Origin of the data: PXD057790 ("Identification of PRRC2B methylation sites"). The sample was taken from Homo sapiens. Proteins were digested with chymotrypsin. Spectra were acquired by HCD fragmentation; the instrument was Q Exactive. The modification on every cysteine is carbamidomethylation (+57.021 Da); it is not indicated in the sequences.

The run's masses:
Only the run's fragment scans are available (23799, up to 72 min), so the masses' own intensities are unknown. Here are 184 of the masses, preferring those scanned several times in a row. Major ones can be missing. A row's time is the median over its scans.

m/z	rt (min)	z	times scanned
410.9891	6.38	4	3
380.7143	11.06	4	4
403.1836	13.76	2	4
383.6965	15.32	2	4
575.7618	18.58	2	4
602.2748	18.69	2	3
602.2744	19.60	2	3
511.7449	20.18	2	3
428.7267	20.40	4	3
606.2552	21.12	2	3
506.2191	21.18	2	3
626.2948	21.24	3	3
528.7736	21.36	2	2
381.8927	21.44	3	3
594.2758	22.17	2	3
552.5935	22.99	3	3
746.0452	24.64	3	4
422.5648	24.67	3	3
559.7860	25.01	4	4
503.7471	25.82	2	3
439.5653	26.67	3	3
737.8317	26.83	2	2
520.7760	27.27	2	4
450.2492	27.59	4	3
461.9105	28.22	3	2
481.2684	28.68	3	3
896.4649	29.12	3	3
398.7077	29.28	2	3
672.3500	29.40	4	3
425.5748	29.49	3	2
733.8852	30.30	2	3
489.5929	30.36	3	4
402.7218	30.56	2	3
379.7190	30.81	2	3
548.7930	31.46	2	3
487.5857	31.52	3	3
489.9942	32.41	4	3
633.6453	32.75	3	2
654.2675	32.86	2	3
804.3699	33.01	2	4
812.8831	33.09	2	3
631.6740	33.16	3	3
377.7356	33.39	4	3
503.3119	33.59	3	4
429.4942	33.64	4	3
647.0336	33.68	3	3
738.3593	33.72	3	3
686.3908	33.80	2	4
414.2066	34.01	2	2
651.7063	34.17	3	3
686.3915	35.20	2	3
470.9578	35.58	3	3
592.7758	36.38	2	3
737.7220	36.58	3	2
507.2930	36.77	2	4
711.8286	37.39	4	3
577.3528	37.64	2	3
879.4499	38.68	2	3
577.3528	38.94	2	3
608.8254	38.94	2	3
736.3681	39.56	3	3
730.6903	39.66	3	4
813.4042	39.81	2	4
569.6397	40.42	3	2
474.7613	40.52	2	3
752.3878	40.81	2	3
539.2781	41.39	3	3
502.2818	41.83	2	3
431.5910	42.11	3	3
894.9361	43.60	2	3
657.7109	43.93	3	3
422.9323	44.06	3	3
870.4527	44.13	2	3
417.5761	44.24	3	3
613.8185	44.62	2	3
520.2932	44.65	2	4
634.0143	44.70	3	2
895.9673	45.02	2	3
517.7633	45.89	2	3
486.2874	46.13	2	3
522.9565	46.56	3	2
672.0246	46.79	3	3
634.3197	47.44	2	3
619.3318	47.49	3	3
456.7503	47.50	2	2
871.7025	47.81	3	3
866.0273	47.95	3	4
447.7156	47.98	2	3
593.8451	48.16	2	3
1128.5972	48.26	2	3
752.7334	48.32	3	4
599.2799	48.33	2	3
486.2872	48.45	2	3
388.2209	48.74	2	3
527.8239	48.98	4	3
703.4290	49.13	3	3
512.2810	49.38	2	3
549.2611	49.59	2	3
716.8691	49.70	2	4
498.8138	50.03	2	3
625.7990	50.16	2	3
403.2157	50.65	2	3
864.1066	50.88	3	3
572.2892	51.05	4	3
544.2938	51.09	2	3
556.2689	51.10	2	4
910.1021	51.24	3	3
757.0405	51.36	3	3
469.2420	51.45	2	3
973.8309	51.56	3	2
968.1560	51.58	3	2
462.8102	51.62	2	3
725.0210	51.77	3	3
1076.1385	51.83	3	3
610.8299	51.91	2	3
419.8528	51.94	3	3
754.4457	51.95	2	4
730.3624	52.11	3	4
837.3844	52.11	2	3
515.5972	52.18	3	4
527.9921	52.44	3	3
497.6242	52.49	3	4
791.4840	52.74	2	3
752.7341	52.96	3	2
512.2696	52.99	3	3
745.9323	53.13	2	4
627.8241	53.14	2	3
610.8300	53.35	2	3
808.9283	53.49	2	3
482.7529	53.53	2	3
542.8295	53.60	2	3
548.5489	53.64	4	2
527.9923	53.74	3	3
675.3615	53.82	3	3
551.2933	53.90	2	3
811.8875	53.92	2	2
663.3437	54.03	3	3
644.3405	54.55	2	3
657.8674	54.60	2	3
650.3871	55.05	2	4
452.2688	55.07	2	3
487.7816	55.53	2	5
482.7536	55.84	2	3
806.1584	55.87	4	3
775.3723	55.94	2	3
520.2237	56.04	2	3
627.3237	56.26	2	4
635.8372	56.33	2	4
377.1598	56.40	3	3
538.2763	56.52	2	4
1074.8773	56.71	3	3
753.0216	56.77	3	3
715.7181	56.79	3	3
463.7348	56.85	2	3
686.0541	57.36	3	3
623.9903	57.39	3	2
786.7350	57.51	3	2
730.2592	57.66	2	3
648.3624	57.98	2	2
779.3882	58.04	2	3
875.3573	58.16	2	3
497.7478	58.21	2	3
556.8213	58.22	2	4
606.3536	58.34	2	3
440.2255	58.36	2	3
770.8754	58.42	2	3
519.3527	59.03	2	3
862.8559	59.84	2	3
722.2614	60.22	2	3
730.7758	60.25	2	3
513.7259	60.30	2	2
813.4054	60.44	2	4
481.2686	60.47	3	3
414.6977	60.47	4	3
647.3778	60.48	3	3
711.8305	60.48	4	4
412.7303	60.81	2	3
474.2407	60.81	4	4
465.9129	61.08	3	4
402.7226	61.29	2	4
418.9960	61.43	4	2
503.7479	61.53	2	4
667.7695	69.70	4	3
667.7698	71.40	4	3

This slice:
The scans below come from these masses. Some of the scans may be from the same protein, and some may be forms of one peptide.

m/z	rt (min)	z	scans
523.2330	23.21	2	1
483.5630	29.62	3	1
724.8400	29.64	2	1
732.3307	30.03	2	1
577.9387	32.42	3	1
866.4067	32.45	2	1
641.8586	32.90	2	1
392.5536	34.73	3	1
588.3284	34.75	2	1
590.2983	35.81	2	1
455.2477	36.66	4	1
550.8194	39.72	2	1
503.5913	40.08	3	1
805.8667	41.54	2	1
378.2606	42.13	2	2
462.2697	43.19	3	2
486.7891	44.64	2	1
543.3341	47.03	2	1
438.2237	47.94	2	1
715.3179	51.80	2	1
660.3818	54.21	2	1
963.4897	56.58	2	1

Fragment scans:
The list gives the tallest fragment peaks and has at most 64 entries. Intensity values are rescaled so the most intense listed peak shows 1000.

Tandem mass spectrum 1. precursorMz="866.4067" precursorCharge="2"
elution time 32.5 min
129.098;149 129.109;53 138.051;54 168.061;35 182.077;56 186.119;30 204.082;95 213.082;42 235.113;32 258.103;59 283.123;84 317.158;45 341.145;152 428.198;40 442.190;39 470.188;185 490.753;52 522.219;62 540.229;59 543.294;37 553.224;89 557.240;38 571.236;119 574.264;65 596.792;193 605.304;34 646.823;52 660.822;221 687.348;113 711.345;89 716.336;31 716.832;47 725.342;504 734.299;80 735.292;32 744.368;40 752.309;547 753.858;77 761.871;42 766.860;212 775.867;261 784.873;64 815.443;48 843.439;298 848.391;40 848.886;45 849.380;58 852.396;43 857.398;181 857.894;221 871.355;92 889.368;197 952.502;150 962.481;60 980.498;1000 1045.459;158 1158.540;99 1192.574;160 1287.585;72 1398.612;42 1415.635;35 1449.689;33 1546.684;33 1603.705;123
Fragment matches: 980.498 is b_9; 752.309 is y_6; 725.342 is b_13^2; 843.439 is b_8; 775.867 is b_14^2; 660.822 is b_12^2; 857.894 is p-17^2; 766.860 is b_14-18^2; 889.368 is y_7; 596.792 is b_11^2; 470.188 is int PDQE; 857.398 is p-18^2; 1192.574 is b_11; 1045.459 is y_9; 341.145 is int PDQ; 952.502 is a_9; 1603.705 is y_14; 571.236 is int PDQET; 687.348 is b_6; 1158.540 is y_10; 871.355 is y_7-18; 734.299 is y_6-18; 1287.585 is y_11; 574.264 is b_5; 522.219 is y_4-18; 962.481 is b_9-18; 540.229 is y_4; 490.753 is b_9^2; 815.443 is a_8; 716.832 is b_13-17^2; 1398.612 is y_12-17; 744.368 is b_7; 428.198 is b_4-17; 557.240 is b_5-17; 1415.635 is y_12; 1449.689 is b_13; 1546.684 is y_13; 716.336 is b_13-18^2
Possible identities:
1. KGMQELGVHPDQETY	0.99
From: Leucine-rich PPR motif-containing protein, mitochondrial (LRPPRC, P42704)

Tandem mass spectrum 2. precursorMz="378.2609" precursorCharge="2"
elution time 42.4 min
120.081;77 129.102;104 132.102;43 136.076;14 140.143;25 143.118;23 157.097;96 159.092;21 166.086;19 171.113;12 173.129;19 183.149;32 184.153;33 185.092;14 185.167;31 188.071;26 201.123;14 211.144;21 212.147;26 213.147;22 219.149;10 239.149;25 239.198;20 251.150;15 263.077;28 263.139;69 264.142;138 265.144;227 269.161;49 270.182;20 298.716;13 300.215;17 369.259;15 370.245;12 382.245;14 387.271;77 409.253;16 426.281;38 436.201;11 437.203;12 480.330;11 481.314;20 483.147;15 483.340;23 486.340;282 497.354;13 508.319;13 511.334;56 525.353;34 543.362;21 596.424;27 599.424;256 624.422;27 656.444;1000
Fragment matches: 656.444 is y_6; 486.340 is y_4; 599.424 is y_5; 129.102 is a_2; 157.097 is b_2; 387.271 is y_3; 132.102 is y_1; 426.281 is int GLVR; 525.353 is b_5; 596.424 is a_6; 624.422 is b_6; 143.118 is int GL-28; 270.182 is b_3; 300.215 is y_5^2; 369.259 is p-18^2; 508.319 is b_5-17; 497.354 is a_5; 370.245 is y_3-17; 171.113 is int GL
Possible identities:
1. VGLVRVL	0.99
From: Leucine-rich PPR motif-containing protein, mitochondrial (LRPPRC, P42704)

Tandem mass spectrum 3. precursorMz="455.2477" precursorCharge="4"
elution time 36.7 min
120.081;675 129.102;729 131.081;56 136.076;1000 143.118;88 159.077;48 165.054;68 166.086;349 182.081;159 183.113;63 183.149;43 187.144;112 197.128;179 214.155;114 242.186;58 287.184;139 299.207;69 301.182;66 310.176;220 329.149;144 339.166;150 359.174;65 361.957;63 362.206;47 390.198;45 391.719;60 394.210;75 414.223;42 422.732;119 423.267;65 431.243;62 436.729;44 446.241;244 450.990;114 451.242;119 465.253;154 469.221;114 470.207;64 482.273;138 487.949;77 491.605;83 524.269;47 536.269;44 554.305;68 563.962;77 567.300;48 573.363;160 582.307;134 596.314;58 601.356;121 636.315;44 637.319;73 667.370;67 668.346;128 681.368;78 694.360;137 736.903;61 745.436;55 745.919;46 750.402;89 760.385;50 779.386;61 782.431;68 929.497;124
Fragment matches: 136.076 is immonium Y; 120.081 is immonium F; 166.086 is y_1; 465.253 is y_7^2; 329.149 is y_2; 929.497 is y_7; 601.356 is int PIRPH; 451.242 is p-17^4 M+1; 450.990 is p-17^4; 214.155 is b_4^2; 563.962 is y_14^3; 299.207 is b_3; 183.113 is b_2-17; 736.903 is b_13-17^2; 760.385 is y_12^2; 567.300 is y_9^2; 436.729 is b_8-17^2
Possible identities:
1. KAVKEEGFPIRPHYF	0.99
From: Leucine-rich PPR motif-containing protein, mitochondrial (LRPPRC, P42704)

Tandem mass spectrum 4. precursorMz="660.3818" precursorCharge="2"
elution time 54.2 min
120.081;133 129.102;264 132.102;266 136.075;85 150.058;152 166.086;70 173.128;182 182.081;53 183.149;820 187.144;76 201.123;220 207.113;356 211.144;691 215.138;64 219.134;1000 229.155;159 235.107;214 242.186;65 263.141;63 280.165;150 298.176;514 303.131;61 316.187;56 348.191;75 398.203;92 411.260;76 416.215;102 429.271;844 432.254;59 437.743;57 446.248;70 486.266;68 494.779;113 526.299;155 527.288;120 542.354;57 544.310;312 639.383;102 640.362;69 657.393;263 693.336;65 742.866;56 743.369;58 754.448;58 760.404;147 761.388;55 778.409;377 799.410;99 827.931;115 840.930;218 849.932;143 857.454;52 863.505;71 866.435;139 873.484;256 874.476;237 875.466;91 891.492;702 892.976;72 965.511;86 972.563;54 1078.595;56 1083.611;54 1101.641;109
Fragment matches: 219.134 is y_2; 429.271 is y_4; 183.149 is int LP-28; 891.492 is b_8; 211.144 is int LP; 298.176 is int PIS; 778.409 is b_7; 207.113 is a_2; 132.102 is y_1; 873.484 is b_8-18; 201.123 is y_2-18; 235.107 is b_2; 280.165 is int PIS-18; 760.404 is b_7-18; 120.081 is immonium F; 494.779 is b_9^2; 416.215 is int SNTL; 411.260 is y_4-18; 187.144 is int TL-28; 348.191 is b_3; 446.248 is b_8^2; 486.266 is b_9-17^2; 242.186 is int LK; 215.138 is int TL; 303.131 is int SNT; 542.354 is y_5; 761.388 is b_7-17; 972.563 is y_9; 1083.611 is b_10-18
Possible identities:
1. SFLKSNTLPISL	0.99
From: Leucine-rich PPR motif-containing protein, mitochondrial (LRPPRC, P42704)

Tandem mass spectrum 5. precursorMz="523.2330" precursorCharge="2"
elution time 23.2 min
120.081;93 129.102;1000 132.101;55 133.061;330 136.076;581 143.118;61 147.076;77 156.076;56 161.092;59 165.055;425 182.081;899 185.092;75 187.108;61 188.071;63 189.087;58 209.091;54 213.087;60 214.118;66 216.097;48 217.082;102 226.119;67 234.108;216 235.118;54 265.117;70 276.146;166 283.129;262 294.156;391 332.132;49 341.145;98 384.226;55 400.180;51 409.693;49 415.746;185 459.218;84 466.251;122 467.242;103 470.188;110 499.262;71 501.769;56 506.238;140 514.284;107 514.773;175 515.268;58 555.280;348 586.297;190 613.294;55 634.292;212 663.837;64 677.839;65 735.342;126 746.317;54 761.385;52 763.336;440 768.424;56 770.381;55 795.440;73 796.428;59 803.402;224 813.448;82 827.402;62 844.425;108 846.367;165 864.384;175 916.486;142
Against scan 1, this peptide measures about 686.35 Da lighter. Shifted by that mass: scan 1's b_9 to 294.156 (b_3 here), b_11 to 506.238 (b_5 here), b_13 to 763.336 (b_7 here).
Fragment matches: 129.102 is a_2; 182.081 is y_1; 136.076 is immonium Y; 763.336 is b_7; 294.156 is b_3; 283.129 is y_2; 634.292 is b_6; 864.384 is b_8; 276.146 is b_3-18; 846.367 is b_8-18; 506.238 is b_5; 735.342 is a_7; 470.188 is int PDQE; 341.145 is int PDQ; 185.092 is int PD-28; 265.117 is y_2-18; 213.087 is int PD; 746.317 is b_7-17; 235.118 is int HP
Possible identities:
1. GVHPDQETY	0.90
From: Leucine-rich PPR motif-containing protein, mitochondrial (LRPPRC, P42704)

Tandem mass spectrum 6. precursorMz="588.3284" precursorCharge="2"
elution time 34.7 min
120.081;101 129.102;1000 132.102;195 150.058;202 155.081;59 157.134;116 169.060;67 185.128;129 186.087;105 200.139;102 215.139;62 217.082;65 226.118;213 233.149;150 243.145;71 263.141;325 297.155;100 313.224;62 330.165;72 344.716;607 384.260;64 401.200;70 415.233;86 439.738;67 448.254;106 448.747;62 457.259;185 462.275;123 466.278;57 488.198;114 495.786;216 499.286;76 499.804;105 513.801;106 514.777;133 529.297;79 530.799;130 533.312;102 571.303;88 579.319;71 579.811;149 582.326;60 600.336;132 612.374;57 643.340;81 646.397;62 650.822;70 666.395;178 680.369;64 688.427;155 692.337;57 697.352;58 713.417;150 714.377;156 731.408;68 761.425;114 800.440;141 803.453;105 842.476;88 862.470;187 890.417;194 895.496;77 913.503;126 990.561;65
Fragment matches: 263.141 is y_2; 495.786 is y_9^2; 150.058 is y_1; 862.470 is y_8; 457.259 is b_9^2; 714.377 is b_7; 579.811 is p-17^2; 913.503 is b_9; 462.275 is y_4; 761.425 is y_7; 513.801 is b_10^2; 448.254 is b_9-18^2; 186.087 is b_2; 533.312 is y_5; 297.155 is b_3-17; 842.476 is b_8; 415.233 is b_4; 643.340 is b_6; 895.496 is b_9-18; 330.165 is int TDL; 579.319 is p-18^2; 401.200 is int TDLA; 169.060 is b_2-17; 990.561 is y_9; 384.260 is int LAKA; 313.224 is int LAK; 646.397 is y_6; 448.747 is b_9-17^2; 697.352 is b_7-17
Possible identities:
1. ANKTDLAKALM	0.99
From: Leucine-rich PPR motif-containing protein, mitochondrial (LRPPRC, P42704)

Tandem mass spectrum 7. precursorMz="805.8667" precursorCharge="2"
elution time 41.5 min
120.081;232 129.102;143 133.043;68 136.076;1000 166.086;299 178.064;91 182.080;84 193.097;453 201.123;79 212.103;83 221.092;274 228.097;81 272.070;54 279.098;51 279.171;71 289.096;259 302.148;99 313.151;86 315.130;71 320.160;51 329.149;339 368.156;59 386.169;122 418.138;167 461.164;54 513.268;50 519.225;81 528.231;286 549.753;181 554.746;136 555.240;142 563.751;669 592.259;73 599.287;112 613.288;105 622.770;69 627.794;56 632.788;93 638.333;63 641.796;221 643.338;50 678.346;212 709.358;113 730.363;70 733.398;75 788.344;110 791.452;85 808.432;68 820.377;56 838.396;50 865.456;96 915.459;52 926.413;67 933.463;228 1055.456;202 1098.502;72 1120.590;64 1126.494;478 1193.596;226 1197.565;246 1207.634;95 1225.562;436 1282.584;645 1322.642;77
Fragment matches: 136.076 is immonium Y; 563.751 is b_10^2; 1282.584 is b_12; 1126.494 is b_10; 193.097 is int GY-28; 1225.562 is b_11; 329.149 is y_2; 166.086 is y_1; 528.231 is b_9^2; 221.092 is int GY; 289.096 is b_2; 1197.565 is a_11; 120.081 is immonium F; 1193.596 is y_11; 641.796 is b_12^2; 1055.456 is b_9; 418.138 is b_3; 555.240 is b_10-17^2; 554.746 is b_10-18^2; 386.169 is y_3; 613.288 is b_11^2; 632.788 is b_12-18^2; 519.225 is b_9-18^2; 1322.642 is y_12; 1098.502 is a_10; 133.043 is a_1; 926.413 is b_8; 272.070 is b_2-17; 320.160 is int VGY
Possible identities:
1. CQEPRGPTEAVGYF	0.99
From: Leucine-rich PPR motif-containing protein, mitochondrial (LRPPRC, P42704)

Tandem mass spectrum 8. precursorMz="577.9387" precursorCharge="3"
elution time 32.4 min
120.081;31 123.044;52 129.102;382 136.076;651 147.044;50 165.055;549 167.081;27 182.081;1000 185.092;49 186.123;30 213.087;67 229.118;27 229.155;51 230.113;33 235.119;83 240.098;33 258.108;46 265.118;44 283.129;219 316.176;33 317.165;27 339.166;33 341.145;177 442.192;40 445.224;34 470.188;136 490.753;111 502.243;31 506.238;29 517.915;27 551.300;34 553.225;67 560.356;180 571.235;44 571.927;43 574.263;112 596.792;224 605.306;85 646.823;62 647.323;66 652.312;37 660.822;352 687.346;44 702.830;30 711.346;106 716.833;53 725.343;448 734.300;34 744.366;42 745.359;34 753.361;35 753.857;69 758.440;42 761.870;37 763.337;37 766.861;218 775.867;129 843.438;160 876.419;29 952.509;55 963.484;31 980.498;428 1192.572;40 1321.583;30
Same neutral mass as scan 1, in a different charge state and at about the same time. Recurring here: scan 1's b_8, b_9, b_9^2, b_11, b_11^2, b_12^2, b_13^2 and b_14^2.
Fragment matches: 182.081 is y_1; 136.076 is immonium Y; 725.343 is b_13^2; 980.498 is b_9; 660.822 is b_12^2; 596.792 is b_11^2; 283.129 is y_2; 766.861 is b_14-18^2; 341.145 is int PDQ; 843.438 is b_8; 470.188 is int PDQE; 775.867 is b_14^2; 574.263 is b_5; 490.753 is b_9^2; 235.119 is int HP; 213.087 is int PD; 952.509 is a_9; 716.833 is b_13-17^2; 185.092 is int PD-28; 258.108 is int QE; 265.118 is y_2-18; 687.346 is b_6; 571.235 is int PDQET; 744.366 is b_7; 1192.572 is b_11; 652.312 is b_12-17^2; 734.300 is y_6-18; 445.224 is b_4; 230.113 is int QE-28; 240.098 is int QE-18; 186.123 is b_2; 317.165 is b_3
Possible identities:
1. KGMQELGVHPDQETY	0.99
From: Leucine-rich PPR motif-containing protein, mitochondrial (LRPPRC, P42704)

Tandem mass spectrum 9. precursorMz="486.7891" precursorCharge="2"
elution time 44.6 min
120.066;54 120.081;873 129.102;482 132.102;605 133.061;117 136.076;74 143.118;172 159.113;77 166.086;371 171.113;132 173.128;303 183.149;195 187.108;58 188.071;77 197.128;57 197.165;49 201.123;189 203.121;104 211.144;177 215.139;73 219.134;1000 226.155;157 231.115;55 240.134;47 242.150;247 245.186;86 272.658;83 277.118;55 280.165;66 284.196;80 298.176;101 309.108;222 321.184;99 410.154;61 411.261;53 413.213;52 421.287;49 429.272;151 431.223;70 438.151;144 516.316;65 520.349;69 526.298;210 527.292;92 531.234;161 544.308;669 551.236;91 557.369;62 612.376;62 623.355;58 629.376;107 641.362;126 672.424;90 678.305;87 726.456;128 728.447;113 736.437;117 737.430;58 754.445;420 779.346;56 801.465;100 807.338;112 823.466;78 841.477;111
Relative to scan 4, the neutral mass is about 347.19 Da lighter. Recurring here: scan 4's y_1, y_2 and y_4. Shifted by that mass, divided by the ion's charge: that scan's b_7 to 431.223 (b_4 here), b_8 to 544.308 (b_5 here), b_8^2 to 272.658 (b_5^2 here), b_9^2 to 321.184 (b_6^2 here).
Fragment matches: 219.134 is y_2; 544.308 is b_5; 132.102 is y_1; 754.445 is b_7; 526.298 is b_5-18; 183.149 is int LP-28; 201.123 is y_2-18; 211.144 is int LP; 429.272 is y_4; 641.362 is b_6; 736.437 is b_7-18; 841.477 is b_8; 298.176 is int PIS; 321.184 is b_6^2; 272.658 is b_5^2; 823.466 is b_8-18; 215.139 is int TL; 431.223 is b_4; 280.165 is int PIS-18; 516.316 is a_5; 623.355 is b_6-18; 197.128 is int TL-18; 411.261 is y_4-18; 413.213 is b_4-18
Possible identities:
1. KSNTLPISL	0.99
From: Leucine-rich PPR motif-containing protein, mitochondrial (LRPPRC, P42704)

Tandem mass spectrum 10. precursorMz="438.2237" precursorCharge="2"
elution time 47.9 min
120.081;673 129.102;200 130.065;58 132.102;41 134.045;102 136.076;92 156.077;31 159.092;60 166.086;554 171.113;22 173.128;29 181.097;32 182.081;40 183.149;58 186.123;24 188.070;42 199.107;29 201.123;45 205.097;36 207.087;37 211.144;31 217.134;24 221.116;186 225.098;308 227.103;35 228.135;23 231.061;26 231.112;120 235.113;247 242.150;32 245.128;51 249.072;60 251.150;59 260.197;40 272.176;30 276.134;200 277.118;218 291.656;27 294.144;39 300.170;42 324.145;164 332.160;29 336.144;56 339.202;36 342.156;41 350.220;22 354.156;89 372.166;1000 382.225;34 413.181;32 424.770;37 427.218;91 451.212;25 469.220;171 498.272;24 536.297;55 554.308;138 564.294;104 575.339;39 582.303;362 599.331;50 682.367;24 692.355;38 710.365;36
Fragment matches: 372.166 is b_3; 120.081 is immonium F; 166.086 is y_1; 582.303 is b_5; 225.098 is b_2; 235.113 is b_4^2; 277.118 is y_2-17; 276.134 is y_2-18; 469.220 is b_4; 554.308 is a_5; 564.294 is b_5-18; 354.156 is b_3-18; 183.149 is int PL-28; 245.128 is int FP; 294.144 is y_2; 692.355 is b_6-18; 207.087 is b_2-18; 710.365 is b_6; 339.202 is int PLQ; 242.150 is int LQ; 211.144 is int PL; 332.160 is int SFP; 291.656 is b_5^2; 451.212 is b_4-18; 217.134 is int FP-28; 682.367 is a_6
Possible identities:
1. HSFPLQF	0.99
From: Leucine-rich PPR motif-containing protein, mitochondrial (LRPPRC, P42704)

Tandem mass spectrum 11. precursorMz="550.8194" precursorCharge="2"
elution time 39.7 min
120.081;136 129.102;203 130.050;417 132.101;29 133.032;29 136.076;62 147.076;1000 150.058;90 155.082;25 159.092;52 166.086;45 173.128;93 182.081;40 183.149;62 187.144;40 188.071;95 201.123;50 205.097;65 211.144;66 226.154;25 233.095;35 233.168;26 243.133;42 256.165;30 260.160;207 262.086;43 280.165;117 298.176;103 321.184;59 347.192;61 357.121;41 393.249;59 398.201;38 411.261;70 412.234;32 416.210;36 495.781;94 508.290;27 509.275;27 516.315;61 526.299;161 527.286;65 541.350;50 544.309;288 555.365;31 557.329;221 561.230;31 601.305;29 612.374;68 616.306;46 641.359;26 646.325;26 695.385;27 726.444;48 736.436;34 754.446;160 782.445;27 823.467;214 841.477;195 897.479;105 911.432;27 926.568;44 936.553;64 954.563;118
Relative to scan 9, the neutral mass is about 128.06 Da heavier. Shared peaks include scan 9's b_5, b_6, b_6^2, b_7 and b_8. Moved by the same mass: scan 9's y_1 to 260.160 (y_2 here), y_2 to 347.192 (y_3 here), y_4 to 557.329 (y_5 here).
Fragment matches: 147.076 is y_1; 130.050 is y_1-17; 544.309 is b_5; 557.329 is y_5; 823.467 is b_8-18; 260.160 is y_2; 841.477 is b_8; 526.299 is b_5-18; 754.446 is b_7; 954.563 is b_9; 280.165 is int PIS-18; 298.176 is int PIS; 173.128 is int IS-28; 411.261 is int LPIS; 211.144 is int LP; 527.286 is b_5-17; 936.553 is b_9-18; 183.149 is int LP-28; 347.192 is y_3; 516.315 is a_5; 321.184 is b_6^2; 201.123 is int IS; 926.568 is a_9; 243.133 is y_2-17; 416.210 is int SNTL; 736.436 is b_7-18; 412.234 is b_8-18^2; 641.359 is b_6
Possible identities:
1. KSNTLPISLQ	0.99
From: Leucine-rich PPR motif-containing protein, mitochondrial (LRPPRC, P42704)

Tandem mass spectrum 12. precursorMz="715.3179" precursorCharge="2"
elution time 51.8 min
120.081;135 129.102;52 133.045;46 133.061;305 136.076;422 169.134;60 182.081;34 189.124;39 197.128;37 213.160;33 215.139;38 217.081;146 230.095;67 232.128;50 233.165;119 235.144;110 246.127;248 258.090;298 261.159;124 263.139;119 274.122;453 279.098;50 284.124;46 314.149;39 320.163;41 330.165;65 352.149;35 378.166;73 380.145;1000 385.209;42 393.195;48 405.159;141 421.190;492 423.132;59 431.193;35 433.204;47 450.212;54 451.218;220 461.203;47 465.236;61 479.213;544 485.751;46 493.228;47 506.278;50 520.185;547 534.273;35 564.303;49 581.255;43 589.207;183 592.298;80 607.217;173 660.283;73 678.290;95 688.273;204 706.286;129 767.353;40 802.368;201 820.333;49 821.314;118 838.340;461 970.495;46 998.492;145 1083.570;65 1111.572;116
Fragment matches: 380.145 is b_3; 520.185 is int PCFD; 479.213 is b_4; 838.340 is y_7; 136.076 is immonium Y; 133.061 is y_1; 451.218 is a_4; 607.217 is int PCFDS; 217.081 is b_2; 405.159 is int PCF; 120.081 is immonium F; 706.286 is int PCFDSV; 821.314 is y_7-17; 592.298 is b_5; 378.166 is int DYV; 423.132 is int CFD; 232.128 is y_2; 564.303 is a_5; 820.333 is y_7-18; 461.203 is b_4-18; 581.255 is y_5; 352.149 is a_3
Possible identities:
1. TDYVIPCFDSVN	0.99
From: Leucine-rich PPR motif-containing protein, mitochondrial (LRPPRC, P42704)

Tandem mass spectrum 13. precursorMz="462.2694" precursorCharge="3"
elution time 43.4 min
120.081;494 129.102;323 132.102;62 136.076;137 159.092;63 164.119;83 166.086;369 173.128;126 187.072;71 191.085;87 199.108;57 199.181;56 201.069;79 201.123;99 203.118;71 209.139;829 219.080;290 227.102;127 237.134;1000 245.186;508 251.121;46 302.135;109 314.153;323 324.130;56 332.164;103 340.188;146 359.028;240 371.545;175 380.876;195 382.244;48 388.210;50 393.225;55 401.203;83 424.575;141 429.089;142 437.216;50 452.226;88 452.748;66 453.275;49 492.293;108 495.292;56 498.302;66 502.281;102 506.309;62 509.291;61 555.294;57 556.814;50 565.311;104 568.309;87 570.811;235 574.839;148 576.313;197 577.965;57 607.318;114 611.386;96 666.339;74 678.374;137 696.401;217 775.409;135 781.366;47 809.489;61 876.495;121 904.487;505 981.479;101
Fragment matches: 237.134 is b_2; 209.139 is a_2; 245.186 is y_2; 570.811 is b_10^2; 696.401 is y_6; 576.313 is b_5; 574.839 is y_10^2; 340.188 is y_6-17^2; 502.281 is b_9^2; 452.226 is int KDAH; 568.309 is y_5; 132.102 is y_1; 809.489 is y_7; 324.130 is int DAH; 437.216 is int DAHL; 382.244 is y_3
Possible identities:
1. HVPELIKDAHLL	0.99
From: Leucine-rich PPR motif-containing protein, mitochondrial (LRPPRC, P42704)
Probable second peptide in the scan: FMKSIDCIRAF (3+), giving 166.086 is y_1; 393.225 is y_3; 506.309 is y_4; 666.339 is y_5; 781.366 is y_6; 981.479 is y_8

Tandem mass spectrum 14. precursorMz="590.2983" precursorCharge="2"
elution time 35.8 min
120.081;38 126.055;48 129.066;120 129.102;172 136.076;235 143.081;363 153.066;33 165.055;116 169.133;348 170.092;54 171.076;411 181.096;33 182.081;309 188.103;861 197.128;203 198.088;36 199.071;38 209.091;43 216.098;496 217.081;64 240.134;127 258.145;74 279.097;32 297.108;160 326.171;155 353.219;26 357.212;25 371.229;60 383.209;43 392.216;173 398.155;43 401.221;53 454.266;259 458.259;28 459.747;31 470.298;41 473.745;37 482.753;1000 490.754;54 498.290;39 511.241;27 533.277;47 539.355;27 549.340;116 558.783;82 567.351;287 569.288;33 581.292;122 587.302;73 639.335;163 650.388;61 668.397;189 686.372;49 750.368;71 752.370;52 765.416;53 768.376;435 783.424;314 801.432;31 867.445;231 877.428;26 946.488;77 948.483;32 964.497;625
Fragment matches: 482.753 is y_8^2; 188.103 is a_2; 964.497 is y_8; 216.098 is b_2; 768.376 is y_6; 169.133 is int PV-28; 182.081 is y_1; 567.351 is int PVEKL; 454.266 is int PVEK; 136.076 is immonium Y; 867.445 is y_7; 197.128 is int PV; 668.397 is int PVEKLT; 639.335 is y_5; 297.108 is y_2; 326.171 is int PVE; 240.134 is int EK-18; 581.292 is p-18^2; 946.488 is y_8-18; 258.145 is int EK; 750.368 is y_6-18; 217.081 is int TD; 371.229 is int EKL; 490.754 is b_9-18^2; 765.416 is b_7-17; 533.277 is y_9^2; 383.209 is b_7-17^2; 398.155 is y_3; 470.298 is int VEKL; 199.071 is b_2-17; 473.745 is y_8-18^2; 198.088 is b_2-18; 279.097 is y_2-18; 458.259 is int KLTD; 511.241 is y_4; 353.219 is int EKL-18; 357.212 is int VEK
Possible identities:
1. NTPVEKLTDY	0.99
From: Leucine-rich PPR motif-containing protein, mitochondrial (LRPPRC, P42704)

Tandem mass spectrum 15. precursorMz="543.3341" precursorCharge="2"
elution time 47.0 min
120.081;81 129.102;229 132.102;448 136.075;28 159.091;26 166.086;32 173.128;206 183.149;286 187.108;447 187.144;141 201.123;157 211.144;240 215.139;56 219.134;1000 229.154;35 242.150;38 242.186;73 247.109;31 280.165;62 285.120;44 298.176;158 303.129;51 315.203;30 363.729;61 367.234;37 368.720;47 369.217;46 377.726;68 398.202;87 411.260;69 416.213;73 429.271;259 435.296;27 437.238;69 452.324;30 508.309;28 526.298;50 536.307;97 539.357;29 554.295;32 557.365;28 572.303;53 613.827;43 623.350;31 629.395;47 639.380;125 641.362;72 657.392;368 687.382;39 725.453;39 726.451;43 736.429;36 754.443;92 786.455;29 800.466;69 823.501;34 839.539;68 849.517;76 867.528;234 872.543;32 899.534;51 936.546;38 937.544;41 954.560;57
Compared with scan 9, this peptide measures about 113.09 Da heavier. Recurring here: that scan's y_1, y_2 and y_4. Shifted by that mass, divided by the ion's charge: scan 9's b_5 to 657.392 (b_6 here), b_6 to 754.443 (b_7 here), b_6^2 to 377.726 (b_7^2 here), b_7 to 867.528 (b_8 here), b_8 to 954.560 (b_9 here).
Fragment matches: 219.134 is y_2; 132.102 is y_1; 657.392 is b_6; 183.149 is int LP-28; 429.271 is y_4; 211.144 is int LP; 867.528 is b_8; 298.176 is int PIS; 201.123 is y_2-18; 187.144 is int TL-28; 639.380 is b_6-18; 754.443 is b_7; 849.517 is b_8-18; 416.213 is int SNTL; 242.186 is b_2; 411.260 is y_4-18; 377.726 is b_7^2; 839.539 is a_8; 280.165 is int PIS-18; 954.560 is b_9; 215.139 is int TL; 303.129 is int SNT; 526.298 is b_5-18; 368.720 is b_7-18^2; 629.395 is a_6; 369.217 is b_7-17^2; 285.120 is int SNT-18; 726.451 is a_7; 937.544 is b_9-18 M+1; 936.546 is b_9-18; 736.429 is b_7-18
Possible identities:
1. LKSNTLPISL	0.90
From: Leucine-rich PPR motif-containing protein, mitochondrial (LRPPRC, P42704)

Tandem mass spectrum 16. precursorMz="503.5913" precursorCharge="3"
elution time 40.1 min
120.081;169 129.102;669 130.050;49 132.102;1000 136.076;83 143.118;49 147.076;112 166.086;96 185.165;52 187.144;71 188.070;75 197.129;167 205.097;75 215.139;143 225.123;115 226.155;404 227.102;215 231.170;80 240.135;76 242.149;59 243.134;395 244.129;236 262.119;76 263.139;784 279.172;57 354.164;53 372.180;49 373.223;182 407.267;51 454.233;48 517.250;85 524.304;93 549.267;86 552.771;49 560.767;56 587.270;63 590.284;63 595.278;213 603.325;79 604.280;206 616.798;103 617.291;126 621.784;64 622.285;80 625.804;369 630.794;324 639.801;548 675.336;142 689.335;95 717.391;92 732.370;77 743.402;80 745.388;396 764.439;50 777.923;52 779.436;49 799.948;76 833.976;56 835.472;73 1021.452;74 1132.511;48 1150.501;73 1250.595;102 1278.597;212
Fragment matches: 132.102 is y_1; 639.801 is b_11^2; 630.794 is b_11-18^2; 595.278 is b_10-18^2; 1278.597 is b_11; 604.280 is b_10^2; 120.081 is immonium F; 1250.595 is a_11; 689.335 is b_12^2; 517.250 is b_8^2; 231.170 is y_2; 240.135 is b_2-18; 560.767 is b_9^2
Possible identities:
1. KEEFDRLDSSAVL	0.90
From: Leucine-rich PPR motif-containing protein, mitochondrial (LRPPRC, P42704)

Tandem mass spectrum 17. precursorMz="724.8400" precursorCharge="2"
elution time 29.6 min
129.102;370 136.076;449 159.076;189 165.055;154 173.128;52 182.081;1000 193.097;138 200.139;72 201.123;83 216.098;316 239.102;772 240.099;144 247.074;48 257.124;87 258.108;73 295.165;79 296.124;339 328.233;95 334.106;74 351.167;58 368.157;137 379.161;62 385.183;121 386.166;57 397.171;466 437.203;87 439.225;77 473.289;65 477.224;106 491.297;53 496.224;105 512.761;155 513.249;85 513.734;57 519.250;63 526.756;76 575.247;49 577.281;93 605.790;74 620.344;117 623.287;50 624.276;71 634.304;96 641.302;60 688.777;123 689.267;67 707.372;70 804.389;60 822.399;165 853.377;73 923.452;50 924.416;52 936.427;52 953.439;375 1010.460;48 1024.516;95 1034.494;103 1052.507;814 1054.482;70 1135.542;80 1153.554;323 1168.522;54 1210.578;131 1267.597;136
Fragment matches: 182.081 is y_1; 1052.507 is b_9; 239.102 is y_2; 397.171 is y_4; 136.076 is immonium Y; 953.439 is b_8; 296.124 is y_3; 1153.554 is b_10; 216.098 is int TGG; 159.076 is int TG; 822.399 is b_7; 1267.597 is b_12; 1210.578 is b_11; 620.344 is b_5; 477.224 is b_8^2; 1034.494 is b_9-18; 634.304 is b_12^2; 328.233 is b_3; 1024.516 is a_9; 577.281 is b_10^2; 201.123 is int VT; 1135.542 is b_10-18; 526.756 is b_9^2; 605.790 is b_11^2; 334.106 is int SDM; 200.139 is b_2; 707.372 is b_6; 473.289 is b_4-18; 379.161 is y_4-18; 804.389 is b_7-18; 491.297 is b_4; 173.128 is int VT-28; 247.074 is int DM
Possible identities:
1. KAKYESDMVTGGY	0.99
From: Leucine-rich PPR motif-containing protein, mitochondrial (LRPPRC, P42704)

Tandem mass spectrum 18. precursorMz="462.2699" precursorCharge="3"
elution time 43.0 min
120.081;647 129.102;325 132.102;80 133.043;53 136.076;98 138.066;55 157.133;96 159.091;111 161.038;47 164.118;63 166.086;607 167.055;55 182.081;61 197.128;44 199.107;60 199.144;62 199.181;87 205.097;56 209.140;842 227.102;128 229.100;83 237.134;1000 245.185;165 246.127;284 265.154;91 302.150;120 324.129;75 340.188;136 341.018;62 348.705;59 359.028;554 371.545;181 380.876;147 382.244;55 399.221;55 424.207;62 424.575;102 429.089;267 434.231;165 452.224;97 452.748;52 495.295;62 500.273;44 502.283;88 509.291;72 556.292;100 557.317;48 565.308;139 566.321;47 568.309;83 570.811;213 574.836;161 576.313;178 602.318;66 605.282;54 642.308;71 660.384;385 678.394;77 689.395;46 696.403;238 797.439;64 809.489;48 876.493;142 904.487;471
Same precursor as scan 13 and at about the same time. The peaks in common include that scan's b_10^2, y_1, y_2, y_3, y_5, y_6, y_7 and y_10^2.
Fragment matches: 237.134 is b_2; 209.140 is a_2; 696.403 is y_6; 570.811 is b_10^2; 576.313 is b_5; 245.185 is y_2; 574.836 is y_10^2; 340.188 is int PEL; 452.224 is int KDAH; 502.283 is b_9^2; 568.309 is y_5; 132.102 is y_1; 678.394 is y_6-18; 324.129 is int DAH; 348.705 is y_6^2; 382.244 is y_3; 809.489 is y_7; 566.321 is y_10-17^2; 689.395 is b_6
Possible identities:
1. HVPELIKDAHLL	0.99
From: Leucine-rich PPR motif-containing protein, mitochondrial (LRPPRC, P42704)

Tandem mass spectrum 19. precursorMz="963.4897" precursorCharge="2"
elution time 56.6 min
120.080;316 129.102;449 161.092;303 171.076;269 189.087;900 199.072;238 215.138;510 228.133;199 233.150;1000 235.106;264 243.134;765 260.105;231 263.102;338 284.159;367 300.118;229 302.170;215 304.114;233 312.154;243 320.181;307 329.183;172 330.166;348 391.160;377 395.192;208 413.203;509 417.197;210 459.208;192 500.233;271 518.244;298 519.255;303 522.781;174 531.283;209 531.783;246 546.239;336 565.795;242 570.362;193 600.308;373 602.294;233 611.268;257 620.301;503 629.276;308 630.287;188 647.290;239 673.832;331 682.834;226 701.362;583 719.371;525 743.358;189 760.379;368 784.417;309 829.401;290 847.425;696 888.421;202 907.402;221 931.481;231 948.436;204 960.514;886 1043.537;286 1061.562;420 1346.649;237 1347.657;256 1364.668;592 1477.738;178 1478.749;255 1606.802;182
Fragment matches: 233.150 is y_2; 189.087 is int TS; 960.514 is b_8; 243.134 is int EL; 847.425 is b_7; 1364.668 is b_12; 701.362 is b_6-18; 719.371 is b_6; 215.138 is y_2-18; 620.301 is b_5; 1061.562 is b_9; 391.160 is b_3; 330.166 is int SEL; 263.102 is b_2; 673.832 is b_12-18^2; 120.080 is immonium F; 320.181 is y_3; 519.255 is b_4; 161.092 is int TS-28; 171.076 is int TS-18; 235.106 is a_2; 1347.657 is b_12-18 M+1; 1478.749 is b_13 M+1; 531.783 is b_9^2 M+1; 312.154 is int SEL-18; 565.795 is b_10-18^2; 1346.649 is b_12-18; 602.294 is b_5-18; 304.114 is int SSE; 682.834 is b_12^2; 302.170 is y_3-18; 417.197 is int SSEL; 531.283 is b_9^2; 228.133 is int VQ; 459.208 is int SELE; 1606.802 is b_14; 1477.738 is b_13; 329.183 is int TVQ
Possible identities:
1. DFQKTVQLTSSELESTL	0.99
From: Leucine-rich PPR motif-containing protein, mitochondrial (LRPPRC, P42704)

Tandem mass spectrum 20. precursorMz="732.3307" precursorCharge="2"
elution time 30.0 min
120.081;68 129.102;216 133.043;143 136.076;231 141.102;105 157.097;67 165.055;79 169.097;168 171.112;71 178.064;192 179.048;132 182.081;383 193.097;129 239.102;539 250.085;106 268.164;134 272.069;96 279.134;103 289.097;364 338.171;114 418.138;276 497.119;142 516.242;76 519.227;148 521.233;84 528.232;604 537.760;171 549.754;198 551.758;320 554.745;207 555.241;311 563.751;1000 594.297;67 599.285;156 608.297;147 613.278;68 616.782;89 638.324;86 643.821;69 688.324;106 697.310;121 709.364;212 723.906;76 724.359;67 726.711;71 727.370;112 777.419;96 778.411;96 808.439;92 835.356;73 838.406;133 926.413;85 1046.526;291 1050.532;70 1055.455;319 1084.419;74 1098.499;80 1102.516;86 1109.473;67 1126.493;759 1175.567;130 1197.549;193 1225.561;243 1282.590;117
Compared with scan 7, this peptide measures about 147.07 Da lighter. The peaks in common include that scan's b_3, b_8, b_9, b_9^2, b_10, b_10^2, b_11 and b_12. Moved by the same mass: scan 7's y_2 to 182.081 (y_1 here), y_3 to 239.102 (y_2 here), y_11 to 1046.526 (y_10 here), y_12 to 1175.567 (y_11 here).
Fragment matches: 563.751 is b_10^2; 1126.493 is b_10; 528.232 is b_9^2; 239.102 is y_2; 182.081 is y_1; 289.097 is b_2; 1055.455 is b_9; 555.241 is b_10-17^2; 1046.526 is y_10; 418.138 is b_3; 1225.561 is b_11; 136.076 is immonium Y; 129.102 is int VG-28; 554.745 is b_10-18^2; 519.227 is b_9-18^2; 133.043 is a_1; 1175.567 is y_11; 1282.590 is b_12; 338.171 is y_3; 272.069 is b_2-17; 638.324 is int PRGPTE; 926.413 is b_8; 1098.499 is a_10; 171.112 is int AV; 157.097 is int VG; 1109.473 is b_10-17
Possible identities:
1. CQEPRGPTEAVGY	0.99
From: Leucine-rich PPR motif-containing protein, mitochondrial (LRPPRC, P42704)

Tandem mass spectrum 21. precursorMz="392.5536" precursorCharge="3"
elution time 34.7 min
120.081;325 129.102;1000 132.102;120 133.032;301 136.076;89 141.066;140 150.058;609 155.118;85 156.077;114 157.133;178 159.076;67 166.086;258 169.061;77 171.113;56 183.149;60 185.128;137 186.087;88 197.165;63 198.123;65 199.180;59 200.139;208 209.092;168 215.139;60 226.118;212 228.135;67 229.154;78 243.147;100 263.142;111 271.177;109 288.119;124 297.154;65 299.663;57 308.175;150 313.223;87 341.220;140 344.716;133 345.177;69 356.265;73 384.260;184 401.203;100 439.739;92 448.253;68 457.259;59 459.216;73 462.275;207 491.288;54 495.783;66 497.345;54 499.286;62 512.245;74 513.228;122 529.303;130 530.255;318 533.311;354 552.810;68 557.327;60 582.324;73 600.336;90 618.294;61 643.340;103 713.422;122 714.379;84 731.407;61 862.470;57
The same neutral mass as scan 6, in a different charge state and at about the same time. Shared peaks include that scan's b_7, b_9^2, y_1, y_2, y_4, y_5, y_8 and y_9^2.
Fragment matches: 150.058 is y_1; 533.311 is y_5; 530.255 is b_5; 462.275 is y_4; 384.260 is int LAKA; 513.228 is b_5-17; 263.142 is y_2; 271.177 is int AKA; 643.340 is b_6; 401.203 is int TDLA; 186.087 is b_2; 313.223 is int LAK; 714.379 is b_7; 169.061 is b_2-17; 512.245 is b_5-18; 345.177 is int KTD; 448.253 is b_9-18^2; 552.810 is y_10^2; 495.783 is y_9^2; 297.154 is b_3-17; 457.259 is b_9^2; 862.470 is y_8
Possible identities:
1. ANKTDLAKALM	0.99
From: Leucine-rich PPR motif-containing protein, mitochondrial (LRPPRC, P42704)

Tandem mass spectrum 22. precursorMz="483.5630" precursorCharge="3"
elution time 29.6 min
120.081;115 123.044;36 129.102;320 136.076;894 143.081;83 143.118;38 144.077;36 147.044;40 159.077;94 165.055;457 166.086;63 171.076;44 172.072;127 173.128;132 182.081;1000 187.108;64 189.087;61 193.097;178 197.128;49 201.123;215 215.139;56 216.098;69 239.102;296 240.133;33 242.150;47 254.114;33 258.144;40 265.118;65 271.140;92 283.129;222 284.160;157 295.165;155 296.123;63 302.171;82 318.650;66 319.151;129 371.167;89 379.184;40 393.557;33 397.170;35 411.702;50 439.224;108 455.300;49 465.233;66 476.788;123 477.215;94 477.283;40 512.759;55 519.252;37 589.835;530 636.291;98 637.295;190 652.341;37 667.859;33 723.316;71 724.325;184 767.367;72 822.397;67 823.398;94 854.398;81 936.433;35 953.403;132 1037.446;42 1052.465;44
Same neutral mass as scan 17, at another charge and at about the same time. Recurring here: that scan's b_7, y_1, y_2, y_3 and y_4.
Fragment matches: 182.081 is y_1; 136.076 is immonium Y; 239.102 is y_2; 216.098 is int TGG; 822.397 is b_7; 296.123 is y_3; 411.702 is b_7^2; 258.144 is int VTG; 397.170 is y_4; 240.133 is int VTG-18
Possible identities:
1. KAKYESDMVTGGY	0.99
From: Leucine-rich PPR motif-containing protein, mitochondrial (LRPPRC, P42704)

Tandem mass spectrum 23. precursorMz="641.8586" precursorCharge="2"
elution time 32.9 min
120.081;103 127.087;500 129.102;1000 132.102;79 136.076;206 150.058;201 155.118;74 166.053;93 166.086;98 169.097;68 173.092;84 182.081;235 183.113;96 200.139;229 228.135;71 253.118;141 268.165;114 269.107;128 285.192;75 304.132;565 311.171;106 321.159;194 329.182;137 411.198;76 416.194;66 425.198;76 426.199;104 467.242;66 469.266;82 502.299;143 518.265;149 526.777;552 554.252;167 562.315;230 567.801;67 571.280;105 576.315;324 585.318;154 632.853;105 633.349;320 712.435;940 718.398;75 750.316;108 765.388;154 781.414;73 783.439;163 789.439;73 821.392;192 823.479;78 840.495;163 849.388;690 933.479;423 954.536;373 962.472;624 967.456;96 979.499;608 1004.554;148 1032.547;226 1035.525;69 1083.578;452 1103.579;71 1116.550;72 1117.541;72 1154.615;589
Fragment matches: 712.435 is y_6; 1154.615 is y_10; 526.777 is b_9^2; 1083.578 is y_9; 954.536 is y_8; 576.315 is b_10^2; 633.349 is p-17^2; 200.139 is b_2; 554.252 is b_5-17; 840.495 is y_7; 518.265 is b_9-17^2; 502.299 is y_4; 329.182 is b_3; 311.171 is b_3-18; 632.853 is p-18^2; 571.280 is b_5; 426.199 is b_4-17; 183.113 is b_2-17; 469.266 is b_8^2; 132.102 is y_1; 781.414 is b_7; 1035.525 is b_9-17; 567.801 is b_10-17^2
Possible identities:
1. KAENQPIRDVL	0.99
From: Leucine-rich PPR motif-containing protein, mitochondrial (LRPPRC, P42704)

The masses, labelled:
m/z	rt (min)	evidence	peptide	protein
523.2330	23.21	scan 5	GVHPDQETY	LRPPRC
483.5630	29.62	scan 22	KAKYESDMVTGGY	LRPPRC
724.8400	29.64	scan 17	KAKYESDMVTGGY	LRPPRC
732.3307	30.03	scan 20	CQEPRGPTEAVGY	LRPPRC
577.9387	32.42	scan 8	KGMQELGVHPDQETY	LRPPRC
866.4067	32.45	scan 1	KGMQELGVHPDQETY	LRPPRC
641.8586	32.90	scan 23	KAENQPIRDVL	LRPPRC
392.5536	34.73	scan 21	ANKTDLAKALM	LRPPRC
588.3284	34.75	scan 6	ANKTDLAKALM	LRPPRC
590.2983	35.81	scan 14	NTPVEKLTDY	LRPPRC
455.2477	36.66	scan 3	KAVKEEGFPIRPHYF	LRPPRC
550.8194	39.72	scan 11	KSNTLPISLQ	LRPPRC
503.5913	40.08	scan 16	KEEFDRLDSSAVL	LRPPRC
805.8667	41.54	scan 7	CQEPRGPTEAVGYF	LRPPRC
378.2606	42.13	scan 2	VGLVRVL	LRPPRC
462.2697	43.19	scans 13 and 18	HVPELIKDAHLL	LRPPRC
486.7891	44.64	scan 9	KSNTLPISL	LRPPRC
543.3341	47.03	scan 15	LKSNTLPISL	LRPPRC
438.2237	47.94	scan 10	HSFPLQF	LRPPRC
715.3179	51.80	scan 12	TDYVIPCFDSVN	LRPPRC
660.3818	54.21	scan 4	SFLKSNTLPISL	LRPPRC
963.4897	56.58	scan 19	DFQKTVQLTSSELESTL	LRPPRC

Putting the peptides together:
- Scans 1, 2, 3, 4, 5, 6, 7, 8, 9, 10, 11, 12, 13, 14, 15, 16, 17, 18, 19, 20, 21, 22 and 23: 19 peptides of Leucine-rich PPR motif-containing protein, mitochondrial (LRPPRC, P42704). These scans cover residues 384-393, 403-409, 417-442, 463-489, 526-538, 571-584, 634-645, 652-668, 672-682, 702-714, 734-746 and 752-758 of its 1394 residues.